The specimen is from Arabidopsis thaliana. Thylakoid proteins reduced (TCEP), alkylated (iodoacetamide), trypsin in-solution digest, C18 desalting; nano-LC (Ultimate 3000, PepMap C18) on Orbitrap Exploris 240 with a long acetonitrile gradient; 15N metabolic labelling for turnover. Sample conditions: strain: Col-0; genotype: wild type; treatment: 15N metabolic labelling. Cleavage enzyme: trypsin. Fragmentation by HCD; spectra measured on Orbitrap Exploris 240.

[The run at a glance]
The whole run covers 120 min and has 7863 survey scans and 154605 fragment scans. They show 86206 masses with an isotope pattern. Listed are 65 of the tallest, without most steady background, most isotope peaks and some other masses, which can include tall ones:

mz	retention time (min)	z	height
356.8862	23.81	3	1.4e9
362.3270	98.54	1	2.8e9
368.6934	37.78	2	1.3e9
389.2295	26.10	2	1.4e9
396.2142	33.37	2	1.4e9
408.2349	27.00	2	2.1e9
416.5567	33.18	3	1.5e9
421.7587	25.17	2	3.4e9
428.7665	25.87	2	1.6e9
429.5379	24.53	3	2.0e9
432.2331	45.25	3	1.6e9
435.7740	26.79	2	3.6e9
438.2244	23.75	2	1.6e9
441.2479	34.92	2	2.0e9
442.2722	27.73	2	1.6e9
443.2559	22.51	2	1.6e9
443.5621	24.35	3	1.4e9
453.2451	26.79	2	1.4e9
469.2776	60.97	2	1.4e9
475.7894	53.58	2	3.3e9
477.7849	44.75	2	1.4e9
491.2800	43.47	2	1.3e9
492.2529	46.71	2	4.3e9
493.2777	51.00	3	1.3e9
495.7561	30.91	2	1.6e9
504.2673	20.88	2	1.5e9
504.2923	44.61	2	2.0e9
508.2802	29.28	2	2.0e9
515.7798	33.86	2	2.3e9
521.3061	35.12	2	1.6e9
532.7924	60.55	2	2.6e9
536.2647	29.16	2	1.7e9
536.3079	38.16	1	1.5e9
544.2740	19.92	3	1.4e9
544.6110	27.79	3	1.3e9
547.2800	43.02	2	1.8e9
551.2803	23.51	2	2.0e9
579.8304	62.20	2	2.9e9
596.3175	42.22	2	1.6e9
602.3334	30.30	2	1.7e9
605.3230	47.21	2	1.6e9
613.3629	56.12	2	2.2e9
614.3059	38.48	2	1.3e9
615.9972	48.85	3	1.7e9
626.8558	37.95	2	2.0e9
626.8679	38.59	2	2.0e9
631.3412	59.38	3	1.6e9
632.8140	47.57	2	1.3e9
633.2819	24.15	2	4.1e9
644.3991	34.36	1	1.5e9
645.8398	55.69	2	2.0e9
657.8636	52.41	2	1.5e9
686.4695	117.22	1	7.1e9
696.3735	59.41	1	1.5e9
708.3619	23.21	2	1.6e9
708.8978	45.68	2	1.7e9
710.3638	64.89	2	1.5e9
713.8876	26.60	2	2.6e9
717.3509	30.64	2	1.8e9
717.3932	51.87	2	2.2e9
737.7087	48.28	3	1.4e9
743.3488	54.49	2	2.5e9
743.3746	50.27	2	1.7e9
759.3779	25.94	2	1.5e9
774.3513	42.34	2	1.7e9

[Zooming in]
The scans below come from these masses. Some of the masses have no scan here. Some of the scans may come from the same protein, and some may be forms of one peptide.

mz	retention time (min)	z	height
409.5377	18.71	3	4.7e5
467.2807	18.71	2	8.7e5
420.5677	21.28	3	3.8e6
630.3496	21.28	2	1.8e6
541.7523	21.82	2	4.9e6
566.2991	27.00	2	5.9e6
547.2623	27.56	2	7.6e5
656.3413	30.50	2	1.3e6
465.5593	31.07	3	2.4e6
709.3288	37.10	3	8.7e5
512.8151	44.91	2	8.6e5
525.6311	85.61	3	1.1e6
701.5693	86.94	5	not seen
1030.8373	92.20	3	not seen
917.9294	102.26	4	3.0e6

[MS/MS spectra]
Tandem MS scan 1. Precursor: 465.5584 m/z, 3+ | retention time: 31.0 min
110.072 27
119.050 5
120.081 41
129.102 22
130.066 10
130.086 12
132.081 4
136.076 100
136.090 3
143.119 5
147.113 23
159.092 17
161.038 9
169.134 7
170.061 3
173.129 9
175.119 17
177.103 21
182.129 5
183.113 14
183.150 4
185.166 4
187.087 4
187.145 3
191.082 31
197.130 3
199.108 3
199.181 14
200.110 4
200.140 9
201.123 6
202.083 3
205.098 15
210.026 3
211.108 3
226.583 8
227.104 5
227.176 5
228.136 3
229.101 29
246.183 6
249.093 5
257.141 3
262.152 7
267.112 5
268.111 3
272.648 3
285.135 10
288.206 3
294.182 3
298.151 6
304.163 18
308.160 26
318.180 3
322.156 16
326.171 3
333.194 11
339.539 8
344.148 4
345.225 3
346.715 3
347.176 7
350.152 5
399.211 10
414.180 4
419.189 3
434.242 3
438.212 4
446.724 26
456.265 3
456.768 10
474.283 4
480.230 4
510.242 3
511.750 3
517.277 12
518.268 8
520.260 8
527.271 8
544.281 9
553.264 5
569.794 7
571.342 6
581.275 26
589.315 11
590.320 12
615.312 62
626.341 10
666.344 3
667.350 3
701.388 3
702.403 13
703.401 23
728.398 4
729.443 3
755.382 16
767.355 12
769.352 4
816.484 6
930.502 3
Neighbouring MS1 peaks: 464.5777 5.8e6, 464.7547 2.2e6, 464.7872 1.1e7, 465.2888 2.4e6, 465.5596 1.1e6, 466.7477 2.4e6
Putative peptide: unknown

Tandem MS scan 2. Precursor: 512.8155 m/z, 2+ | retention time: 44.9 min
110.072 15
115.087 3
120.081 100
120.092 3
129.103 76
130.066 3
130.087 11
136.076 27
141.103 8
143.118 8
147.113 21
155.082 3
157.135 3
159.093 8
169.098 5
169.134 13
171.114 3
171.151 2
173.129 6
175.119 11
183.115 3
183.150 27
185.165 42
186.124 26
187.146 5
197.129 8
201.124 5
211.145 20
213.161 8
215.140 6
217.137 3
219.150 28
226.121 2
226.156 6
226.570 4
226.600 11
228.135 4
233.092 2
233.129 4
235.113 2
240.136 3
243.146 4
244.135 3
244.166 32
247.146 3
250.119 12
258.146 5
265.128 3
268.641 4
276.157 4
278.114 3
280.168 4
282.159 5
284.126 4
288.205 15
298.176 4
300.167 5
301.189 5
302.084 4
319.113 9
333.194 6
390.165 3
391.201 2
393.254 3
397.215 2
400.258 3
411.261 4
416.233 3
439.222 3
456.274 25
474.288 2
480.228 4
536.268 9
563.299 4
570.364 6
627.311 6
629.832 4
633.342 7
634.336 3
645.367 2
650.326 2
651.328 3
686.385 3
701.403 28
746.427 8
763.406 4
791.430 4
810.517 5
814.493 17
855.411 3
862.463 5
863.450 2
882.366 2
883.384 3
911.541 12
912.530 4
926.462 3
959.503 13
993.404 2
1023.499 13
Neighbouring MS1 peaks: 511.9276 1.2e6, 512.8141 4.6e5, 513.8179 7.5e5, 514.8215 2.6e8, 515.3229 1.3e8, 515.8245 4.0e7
Putative peptide: IPLMAVVGPK - 99%
From: Threonine--tRNA ligase, chloroplastic/mitochondrial 2 (EMB2761, F4IFC5)
Labelled peaks: y1 (147.11); y2 (244.17); y3 (301.19); y4 (400.26); y6 (570.36); y7 (701.40); y8 (814.49); y9 (911.54); y9(2+) (456.27); b2 (211.15); y1-18 (129.10); y1-17 (130.09); y2-18 (226.16); a2 (183.15)

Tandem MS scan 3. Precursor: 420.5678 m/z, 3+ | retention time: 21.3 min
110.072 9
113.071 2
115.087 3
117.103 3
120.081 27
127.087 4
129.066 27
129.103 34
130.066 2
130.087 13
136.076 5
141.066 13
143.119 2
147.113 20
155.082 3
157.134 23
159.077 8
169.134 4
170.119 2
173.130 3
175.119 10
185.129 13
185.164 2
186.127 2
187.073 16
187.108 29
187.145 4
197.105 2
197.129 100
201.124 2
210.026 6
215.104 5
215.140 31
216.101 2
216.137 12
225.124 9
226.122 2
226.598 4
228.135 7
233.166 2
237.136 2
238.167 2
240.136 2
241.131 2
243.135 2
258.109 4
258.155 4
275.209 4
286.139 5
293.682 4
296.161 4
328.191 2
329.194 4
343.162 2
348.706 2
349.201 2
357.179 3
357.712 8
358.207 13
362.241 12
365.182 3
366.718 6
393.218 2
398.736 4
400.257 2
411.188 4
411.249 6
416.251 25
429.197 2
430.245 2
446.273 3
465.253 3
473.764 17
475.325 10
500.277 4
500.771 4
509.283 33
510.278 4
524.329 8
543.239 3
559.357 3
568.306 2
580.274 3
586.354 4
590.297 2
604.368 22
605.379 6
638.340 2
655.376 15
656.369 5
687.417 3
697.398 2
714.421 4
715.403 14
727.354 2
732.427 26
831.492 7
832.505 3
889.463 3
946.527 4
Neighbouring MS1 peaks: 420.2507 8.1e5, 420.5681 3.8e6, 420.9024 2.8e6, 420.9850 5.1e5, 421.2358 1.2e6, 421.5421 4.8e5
Putative peptide: EIADVQEISKK - 99%
From: ATP synthase subunit d, mitochondrial (At3g52300, Q9FT52)
Labelled peaks: y1 (147.11); y2 (275.21); y3 (362.24); y4 (475.33); y4(2+) (238.17); y5 (604.37); y6 (732.43); y6(2+) (366.72); y7 (831.49); y7(2+) (416.25); y8 (946.53); y8(2+) (473.76); y9(2+) (509.28); b2 (243.14); b4 (429.20); y1-18 (129.10); y1-17 (130.09); y5-18 (586.35); y5-18(2+) (293.68); y6-18 (714.42); y6-17 (715.40); y6-18(2+) (357.71); y6-17(2+) (358.21); y8-17(2+) (465.25); y9-18(2+) (500.28); y9-17(2+) (500.77); b2-18 (225.12); b3-18 (296.16); b4-18 (411.19); a2 (215.14); int. ADV (286.14); int. DVQ (343.16); int. VQE (357.18)

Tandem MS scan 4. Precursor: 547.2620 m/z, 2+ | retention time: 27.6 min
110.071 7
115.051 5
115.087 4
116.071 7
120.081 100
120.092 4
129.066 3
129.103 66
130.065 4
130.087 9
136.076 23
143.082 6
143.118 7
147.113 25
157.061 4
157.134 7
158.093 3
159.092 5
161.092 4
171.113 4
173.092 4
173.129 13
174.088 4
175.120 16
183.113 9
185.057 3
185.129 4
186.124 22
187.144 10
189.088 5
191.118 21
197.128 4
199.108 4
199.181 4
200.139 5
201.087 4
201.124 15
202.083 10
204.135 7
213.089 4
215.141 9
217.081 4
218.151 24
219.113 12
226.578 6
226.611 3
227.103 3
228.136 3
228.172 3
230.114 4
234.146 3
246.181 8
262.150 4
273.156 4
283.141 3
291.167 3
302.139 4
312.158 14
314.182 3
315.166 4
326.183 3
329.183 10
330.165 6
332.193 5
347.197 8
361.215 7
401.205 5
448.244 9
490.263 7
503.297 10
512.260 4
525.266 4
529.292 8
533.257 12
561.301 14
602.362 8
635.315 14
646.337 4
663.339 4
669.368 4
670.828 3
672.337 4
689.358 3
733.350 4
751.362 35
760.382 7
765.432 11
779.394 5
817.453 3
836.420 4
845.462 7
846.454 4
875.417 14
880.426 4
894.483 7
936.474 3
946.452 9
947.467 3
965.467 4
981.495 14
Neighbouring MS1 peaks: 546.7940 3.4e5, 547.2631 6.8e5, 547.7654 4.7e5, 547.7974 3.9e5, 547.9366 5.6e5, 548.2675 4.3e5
Putative peptide: FADNLGDDVK - 99%
From: PsbP domain-containing protein 4, chloroplastic (PPD4, O49292)
Labelled peaks: y1 (147.11); y2 (246.18); y3 (361.22); y5 (533.26); y6 (646.34); y7 (760.38); y8 (875.42); y9 (946.45); b2 (219.11); y1-18 (129.10); y1-17 (130.09); y2-18 (228.17); y6-17(2+) (315.17); a2 (191.12); Imm-F (120.08)
Probably co-isolated: SNAEKFEFQAEVSR, charge 3, m/z 547.94; its peaks: y1 (175.12); b2 (202.08); y2 (262.15); y4 (490.26); y5 (561.30); y6 (689.36); y8 (965.47)

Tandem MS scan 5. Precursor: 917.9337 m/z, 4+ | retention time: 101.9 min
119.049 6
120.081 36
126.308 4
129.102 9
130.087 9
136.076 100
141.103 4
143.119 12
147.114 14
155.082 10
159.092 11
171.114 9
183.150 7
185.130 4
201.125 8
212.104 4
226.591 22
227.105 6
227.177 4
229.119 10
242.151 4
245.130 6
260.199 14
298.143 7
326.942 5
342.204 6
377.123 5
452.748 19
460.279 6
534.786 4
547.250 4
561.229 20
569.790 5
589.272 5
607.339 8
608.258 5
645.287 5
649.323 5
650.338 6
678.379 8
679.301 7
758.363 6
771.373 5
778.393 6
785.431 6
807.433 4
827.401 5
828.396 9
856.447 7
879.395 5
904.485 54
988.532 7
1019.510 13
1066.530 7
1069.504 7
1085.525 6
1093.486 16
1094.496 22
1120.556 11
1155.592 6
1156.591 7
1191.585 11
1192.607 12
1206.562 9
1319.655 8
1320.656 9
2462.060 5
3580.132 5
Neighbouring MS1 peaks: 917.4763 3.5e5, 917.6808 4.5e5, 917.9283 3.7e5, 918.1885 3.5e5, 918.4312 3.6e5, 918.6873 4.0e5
Putative peptide: none found

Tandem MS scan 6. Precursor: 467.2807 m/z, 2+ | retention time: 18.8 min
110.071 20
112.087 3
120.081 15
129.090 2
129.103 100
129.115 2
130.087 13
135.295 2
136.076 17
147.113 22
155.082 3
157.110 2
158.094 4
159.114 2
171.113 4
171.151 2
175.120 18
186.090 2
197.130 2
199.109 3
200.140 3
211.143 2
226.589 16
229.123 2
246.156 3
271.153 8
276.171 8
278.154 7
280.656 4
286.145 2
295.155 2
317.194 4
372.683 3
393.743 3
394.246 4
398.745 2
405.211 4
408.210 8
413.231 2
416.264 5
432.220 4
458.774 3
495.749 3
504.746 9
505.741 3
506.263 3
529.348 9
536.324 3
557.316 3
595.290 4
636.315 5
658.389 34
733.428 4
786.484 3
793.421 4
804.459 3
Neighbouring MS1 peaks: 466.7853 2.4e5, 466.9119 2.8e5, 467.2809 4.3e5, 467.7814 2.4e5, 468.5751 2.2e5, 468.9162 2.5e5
Putative peptide: FKEIVAAR - 99%
From: Eukaryotic translation initiation factor 3 subunit C (TIF3C1, O49160)
Labelled peaks: y1 (175.12); y2 (246.16); y3 (317.19); y4 (416.26); y5 (529.35); y6 (658.39); y7 (786.48); y7(2+) (393.74); b2 (276.17); b3 (405.21); y1-18 (157.11); y1-17 (158.09); Imm-R-17 (112.09); Imm-F (120.08); Imm-R (129.12)

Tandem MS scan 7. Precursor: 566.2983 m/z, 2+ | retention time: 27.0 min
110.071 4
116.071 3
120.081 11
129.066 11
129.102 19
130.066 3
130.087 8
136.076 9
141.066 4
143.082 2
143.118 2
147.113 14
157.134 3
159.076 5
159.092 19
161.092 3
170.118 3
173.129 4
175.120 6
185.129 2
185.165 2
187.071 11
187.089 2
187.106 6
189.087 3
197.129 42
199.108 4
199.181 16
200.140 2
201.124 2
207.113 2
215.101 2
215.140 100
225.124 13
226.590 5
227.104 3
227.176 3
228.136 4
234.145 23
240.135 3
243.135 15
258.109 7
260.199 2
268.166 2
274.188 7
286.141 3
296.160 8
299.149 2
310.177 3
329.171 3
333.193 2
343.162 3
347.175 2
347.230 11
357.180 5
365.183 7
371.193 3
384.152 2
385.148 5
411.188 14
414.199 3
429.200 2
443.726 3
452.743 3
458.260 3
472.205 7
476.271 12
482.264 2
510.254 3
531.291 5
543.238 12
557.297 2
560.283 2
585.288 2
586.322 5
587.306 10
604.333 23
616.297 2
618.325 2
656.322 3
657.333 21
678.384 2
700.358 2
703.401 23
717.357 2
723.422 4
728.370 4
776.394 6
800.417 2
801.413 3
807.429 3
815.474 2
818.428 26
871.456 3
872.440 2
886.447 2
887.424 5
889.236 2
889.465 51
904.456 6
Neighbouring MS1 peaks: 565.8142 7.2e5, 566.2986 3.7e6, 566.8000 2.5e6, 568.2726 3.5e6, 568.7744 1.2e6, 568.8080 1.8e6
Against scan 3, this peptide measures about 128.10 Da lighter. The peaks in common include that scan's b2, b4 and y1. Moved by the same mass: scan 3's y3 to 234.15 (y2 here), y4 to 347.23 (y3 here), y5 to 476.27 (y4 here), y6 to 604.33 (y5 here), y7 to 703.40 (y6 here).
Putative peptide: EIADVQEISK - 99%
From: ATP synthase subunit d, mitochondrial (At3g52300, Q9FT52)
Labelled peaks: y1 (147.11); y2 (234.15); y3 (347.23); y4 (476.27); y5 (604.33); y6 (703.40); y7 (818.43); y8 (889.47); b2 (243.14); b4 (429.20); b6 (656.32); y1-18 (129.10); y1-17 (130.09); y4-18 (458.26); y5-18 (586.32); y5-17 (587.31); y7-18 (800.42); y8-18 (871.46); y8-17 (872.44); b2-18 (225.12); b3-18 (296.16); b4-18 (411.19); b5-18 (510.25); a2 (215.14); parent-18(2+) (557.30); int. IA-28 (157.13); int. AD-28 (159.08); int. IS-28 (173.13); int. IA (185.13); int. AD (187.07); int. VQ-28 (200.14); int. IS (201.12); int. VQ (228.14); int. QE (258.11); int. ADV (286.14); int. DVQ (343.16); int. VQE (357.18); int. QEI (371.19); int. ADVQ (414.20); int. DVQE (472.21)

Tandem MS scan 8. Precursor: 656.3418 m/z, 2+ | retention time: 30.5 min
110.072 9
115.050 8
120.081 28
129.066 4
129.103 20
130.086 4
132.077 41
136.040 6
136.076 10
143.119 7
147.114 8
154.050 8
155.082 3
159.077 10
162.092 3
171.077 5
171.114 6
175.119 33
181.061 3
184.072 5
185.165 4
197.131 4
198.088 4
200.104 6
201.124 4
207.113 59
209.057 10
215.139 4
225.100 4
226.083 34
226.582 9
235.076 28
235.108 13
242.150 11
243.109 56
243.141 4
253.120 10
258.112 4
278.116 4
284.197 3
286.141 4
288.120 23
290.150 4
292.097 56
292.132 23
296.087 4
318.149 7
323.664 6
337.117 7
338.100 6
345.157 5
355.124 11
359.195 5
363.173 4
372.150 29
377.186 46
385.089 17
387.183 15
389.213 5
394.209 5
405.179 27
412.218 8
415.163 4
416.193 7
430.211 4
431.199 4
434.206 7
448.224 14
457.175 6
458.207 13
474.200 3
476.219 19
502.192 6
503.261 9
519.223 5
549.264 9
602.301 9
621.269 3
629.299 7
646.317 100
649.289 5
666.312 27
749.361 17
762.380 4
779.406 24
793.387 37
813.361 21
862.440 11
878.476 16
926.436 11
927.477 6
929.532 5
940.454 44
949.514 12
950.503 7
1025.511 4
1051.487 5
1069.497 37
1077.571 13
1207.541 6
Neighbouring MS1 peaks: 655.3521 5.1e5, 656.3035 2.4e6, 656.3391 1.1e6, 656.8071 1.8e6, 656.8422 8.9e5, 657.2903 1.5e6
Putative peptide: SFGAAVIYNNQK - 99%
From: Probable aquaporin PIP2-6 (PIP2-6, Q9ZV07)
Labelled peaks: y1 (147.11); y3 (389.21); y4 (503.26); y6 (779.41); y7 (878.48); y8 (949.51); y10 (1077.57); b2 (235.11); b3 (292.13); b4 (363.17); b5 (434.21); y1-18 (129.10); y1-17 (130.09); y5-17 (649.29); y6-17 (762.38); b4-18 (345.16); b5-18 (416.19); a2 (207.11); int. GAA (200.10); int. AAV (242.15); int. AVI (284.20); Imm-F (120.08); Imm-Y (136.08)
Probably co-isolated: NQEFFPGTTDR, charge 2, m/z 656.30; its peaks: y1 (175.12); b2 (243.11); y2 (290.15); b3 (372.15); b4 (519.22); y5 (549.26); y6 (646.32); y7 (793.39); y8 (940.45); y9 (1069.50)

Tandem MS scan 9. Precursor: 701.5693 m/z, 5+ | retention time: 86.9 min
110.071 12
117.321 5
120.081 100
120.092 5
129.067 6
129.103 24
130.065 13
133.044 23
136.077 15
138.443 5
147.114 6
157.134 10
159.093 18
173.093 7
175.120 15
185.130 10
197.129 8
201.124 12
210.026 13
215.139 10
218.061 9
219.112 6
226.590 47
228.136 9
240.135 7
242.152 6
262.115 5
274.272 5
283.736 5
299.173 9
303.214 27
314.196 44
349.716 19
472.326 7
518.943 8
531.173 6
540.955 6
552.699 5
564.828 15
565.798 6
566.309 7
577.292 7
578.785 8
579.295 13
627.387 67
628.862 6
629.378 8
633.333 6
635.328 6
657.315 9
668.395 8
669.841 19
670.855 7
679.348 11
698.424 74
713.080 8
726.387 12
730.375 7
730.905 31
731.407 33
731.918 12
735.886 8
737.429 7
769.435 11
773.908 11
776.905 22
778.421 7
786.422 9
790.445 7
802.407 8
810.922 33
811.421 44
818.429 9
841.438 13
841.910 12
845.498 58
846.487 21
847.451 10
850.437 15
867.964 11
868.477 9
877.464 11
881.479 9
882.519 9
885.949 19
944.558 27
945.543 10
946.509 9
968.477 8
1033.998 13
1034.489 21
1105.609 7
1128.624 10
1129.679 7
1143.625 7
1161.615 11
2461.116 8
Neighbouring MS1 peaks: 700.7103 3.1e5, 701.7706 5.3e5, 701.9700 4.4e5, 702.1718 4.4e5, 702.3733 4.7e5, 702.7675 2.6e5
Putative peptide: KGEDLFVEHTISLTEALC[+57.0215]GFQFVLTHLDKR - 90%
From: Chaperone protein dnaJ 2 (ATJ2, P42825)
Labelled peaks: y1 (175.12); y2 (303.21); y5 (668.40); y6 (769.44); y7 (882.52); y9(2+) (564.83); y10(2+) (628.86); y12(2+) (730.91); y13(2+) (810.92); y13(3+) (540.96); b10(2+) (578.79); b11(2+) (635.33); b15(2+) (850.44); b16(2+) (885.95); y13-17(2+) (802.41); b12-18(2+) (669.84); b13-18(2+) (726.39); b14-18(2+) (776.91); b15-18(2+) (841.44); b15-17(2+) (841.91); Imm-H (110.07); Imm-F (120.08); Imm-C(cam) (133.04); y12(2+)+i (731.41); y13(2+)+i (811.42)

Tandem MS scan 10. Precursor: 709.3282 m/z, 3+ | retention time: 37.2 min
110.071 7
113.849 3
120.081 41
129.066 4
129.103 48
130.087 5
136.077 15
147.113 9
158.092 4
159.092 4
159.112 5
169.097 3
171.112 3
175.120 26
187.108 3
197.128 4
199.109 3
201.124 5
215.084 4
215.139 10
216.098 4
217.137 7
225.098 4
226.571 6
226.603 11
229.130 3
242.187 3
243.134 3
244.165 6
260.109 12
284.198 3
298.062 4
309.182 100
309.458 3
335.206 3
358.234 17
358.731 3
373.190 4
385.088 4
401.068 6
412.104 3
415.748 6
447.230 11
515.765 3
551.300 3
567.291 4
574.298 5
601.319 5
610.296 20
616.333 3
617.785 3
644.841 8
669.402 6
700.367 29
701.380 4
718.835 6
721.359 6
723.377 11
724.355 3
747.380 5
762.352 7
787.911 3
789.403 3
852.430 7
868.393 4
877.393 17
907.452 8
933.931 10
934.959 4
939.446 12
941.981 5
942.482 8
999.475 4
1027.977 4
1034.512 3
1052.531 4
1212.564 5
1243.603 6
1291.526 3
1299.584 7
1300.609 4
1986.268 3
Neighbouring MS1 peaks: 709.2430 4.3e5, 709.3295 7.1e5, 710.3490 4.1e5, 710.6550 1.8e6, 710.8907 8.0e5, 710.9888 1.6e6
Putative peptide: AGMITESHSC[+57.0215]LSELYSGQR - 99%
From: Eukaryotic translation initiation factor 3 subunit C (TIF3C1, O49160)
Labelled peaks: y1 (175.12); y4 (447.23); y5 (610.30); y6 (723.38); y7 (852.43); y8 (939.45); y9 (1052.53); y10 (1212.56); y11 (1299.58); y12(2+) (718.84); y13(2+) (762.35); y15(2+) (877.39); y16(2+) (933.93); y17(2+) (999.48); y18(2+) (1027.98); b2 (129.07); b3 (260.11); b4 (373.19); y1-17 (158.09); y9-18 (1034.51); y15-18(2+) (868.39); Imm-H (110.07); Imm-Y (136.08)

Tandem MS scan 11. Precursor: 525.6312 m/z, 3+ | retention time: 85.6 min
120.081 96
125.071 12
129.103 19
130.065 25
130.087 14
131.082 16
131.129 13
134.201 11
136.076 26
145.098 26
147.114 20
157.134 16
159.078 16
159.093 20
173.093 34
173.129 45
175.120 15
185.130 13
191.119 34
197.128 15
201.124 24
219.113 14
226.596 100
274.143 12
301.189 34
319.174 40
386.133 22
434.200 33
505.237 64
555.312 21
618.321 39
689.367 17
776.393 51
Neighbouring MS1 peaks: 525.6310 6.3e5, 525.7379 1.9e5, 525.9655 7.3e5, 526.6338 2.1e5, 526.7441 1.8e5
Putative peptide: TATLVSIISALADSGR - 99%
From: Pentatricopeptide repeat-containing protein At5g42310, chloroplastic (CRP1, Q8L844)
Labelled peaks: y1 (175.12); y3 (319.17); y4 (434.20); y5 (505.24); y6 (618.32); y7 (689.37); y8 (776.39); b2 (173.09); b3 (274.14); b6-18 (555.31); a2 (145.10)

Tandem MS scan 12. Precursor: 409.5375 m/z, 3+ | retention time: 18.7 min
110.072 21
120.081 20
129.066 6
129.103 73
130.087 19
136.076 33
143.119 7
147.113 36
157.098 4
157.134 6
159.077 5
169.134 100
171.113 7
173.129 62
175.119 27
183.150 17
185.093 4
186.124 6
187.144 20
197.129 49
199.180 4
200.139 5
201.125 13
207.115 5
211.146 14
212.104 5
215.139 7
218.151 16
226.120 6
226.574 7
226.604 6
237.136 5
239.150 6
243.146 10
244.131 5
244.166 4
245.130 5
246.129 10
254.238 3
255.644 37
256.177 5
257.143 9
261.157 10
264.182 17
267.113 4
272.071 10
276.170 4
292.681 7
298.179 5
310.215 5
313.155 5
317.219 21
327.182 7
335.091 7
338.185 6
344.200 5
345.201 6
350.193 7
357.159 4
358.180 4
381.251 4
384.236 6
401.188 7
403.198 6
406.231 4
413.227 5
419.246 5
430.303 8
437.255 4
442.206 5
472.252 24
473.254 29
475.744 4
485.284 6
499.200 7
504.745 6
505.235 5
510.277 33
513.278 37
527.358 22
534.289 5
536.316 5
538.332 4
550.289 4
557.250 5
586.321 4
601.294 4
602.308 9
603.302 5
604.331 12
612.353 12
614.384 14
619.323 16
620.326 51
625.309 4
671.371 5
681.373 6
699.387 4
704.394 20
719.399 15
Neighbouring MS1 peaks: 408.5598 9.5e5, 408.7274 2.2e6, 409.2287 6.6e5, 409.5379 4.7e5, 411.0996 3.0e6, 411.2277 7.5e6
Putative peptide: SLQC[+57.0215]IDPHTR - 98%
From: Eukaryotic translation initiation factor 3 subunit C (TIF3C1, O49160)
Labelled peaks: y1 (175.12); y2 (276.17); y3 (413.23); y3(2+) (207.12); y4 (510.28); y4(2+) (255.64); y5 (625.31); y5(2+) (313.16); b2 (201.13); b5 (602.31); y8-18(2+) (504.75); y8-17(2+) (505.24); a2 (173.13); Imm-H (110.07)
Probably co-isolated: VRQEVSPIVAK, charge 3, m/z 409.25; its peaks: y1 (147.11); y2 (218.15); b2 (256.18); y3 (317.22); b3 (384.24); y4 (430.30); b4 (513.28); y5 (527.36)

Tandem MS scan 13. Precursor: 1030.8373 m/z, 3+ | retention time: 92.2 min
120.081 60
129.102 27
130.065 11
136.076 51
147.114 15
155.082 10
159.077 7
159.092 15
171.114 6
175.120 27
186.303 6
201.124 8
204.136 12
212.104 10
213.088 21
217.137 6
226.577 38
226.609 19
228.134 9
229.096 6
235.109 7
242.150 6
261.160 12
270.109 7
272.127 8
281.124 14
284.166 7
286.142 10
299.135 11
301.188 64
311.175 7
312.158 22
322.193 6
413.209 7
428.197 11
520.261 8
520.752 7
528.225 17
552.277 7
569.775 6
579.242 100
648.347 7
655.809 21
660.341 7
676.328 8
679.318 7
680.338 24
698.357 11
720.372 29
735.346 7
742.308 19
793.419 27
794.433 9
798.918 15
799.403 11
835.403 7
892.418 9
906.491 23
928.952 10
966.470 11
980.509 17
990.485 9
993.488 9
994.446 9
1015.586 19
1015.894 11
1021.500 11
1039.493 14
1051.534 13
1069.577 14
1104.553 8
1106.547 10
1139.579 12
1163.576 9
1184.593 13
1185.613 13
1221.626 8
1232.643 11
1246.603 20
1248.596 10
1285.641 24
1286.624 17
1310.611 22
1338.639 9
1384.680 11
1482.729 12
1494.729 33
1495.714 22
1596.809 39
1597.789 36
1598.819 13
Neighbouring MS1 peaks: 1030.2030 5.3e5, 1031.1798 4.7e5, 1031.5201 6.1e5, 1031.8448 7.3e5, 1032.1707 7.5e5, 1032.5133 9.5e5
Putative peptide: VDAGPDHSIFVGDLAPDVTDYLLQETFR - 99%
From: Polyadenylate-binding protein RBP47B' (RBP47B', Q8VXZ9)
Labelled peaks: y1 (175.12); y2 (322.19); y4 (552.28); y5 (680.34); y6 (793.42); y7 (906.49); y8 (1069.58); y9 (1184.59); y10 (1285.64); y13 (1596.81); b3 (286.14); b9 (892.42); b10 (1039.49); b11(2+) (569.78); b13 (1310.61); b13(2+) (655.81); b15 (1494.73); y12-17 (1482.73); int. GPD (270.11); int. VGD (272.13); int. PDV (312.16); Imm-F (120.08); Imm-Y (136.08)

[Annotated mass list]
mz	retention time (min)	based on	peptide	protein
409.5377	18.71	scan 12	SLQC[+57.0215]IDPHTR	TIF3C1
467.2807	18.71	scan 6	FKEIVAAR	TIF3C1
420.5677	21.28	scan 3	EIADVQEISKK	At3g52300
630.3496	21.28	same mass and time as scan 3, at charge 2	EIADVQEISKK	At3g52300
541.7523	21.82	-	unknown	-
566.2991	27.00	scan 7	EIADVQEISK	At3g52300
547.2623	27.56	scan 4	FADNLGDDVK	PPD4
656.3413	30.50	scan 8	SFGAAVIYNNQK	PIP2-6
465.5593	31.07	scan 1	unknown	-
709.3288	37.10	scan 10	AGMITESHSC[+57.0215]LSELYSGQR	TIF3C1
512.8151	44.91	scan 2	IPLMAVVGPK	EMB2761
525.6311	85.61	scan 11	TATLVSIISALADSGR	CRP1
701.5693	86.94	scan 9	KGEDLFVEHTISLTEALC[+57.0215]GFQFVLTHLDKR	ATJ2
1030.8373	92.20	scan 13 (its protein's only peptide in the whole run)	VDAGPDHSIFVGDLAPDVTDYLLQETFR	RBP47B' (rests on one peptide)
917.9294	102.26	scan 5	unknown	-

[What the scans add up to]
- Scans 3 and 7: 2 peptides of ATP synthase subunit d, mitochondrial (At3g52300, Q9FT52). These scans cover residues 127-137 of its 168 residues.
- Scans 6, 10 and 12: 3 peptides of Eukaryotic translation initiation factor 3 subunit C (TIF3C1, O49160). These scans cover residues 246-253, 370-379 and 554-572 of its 900 residues.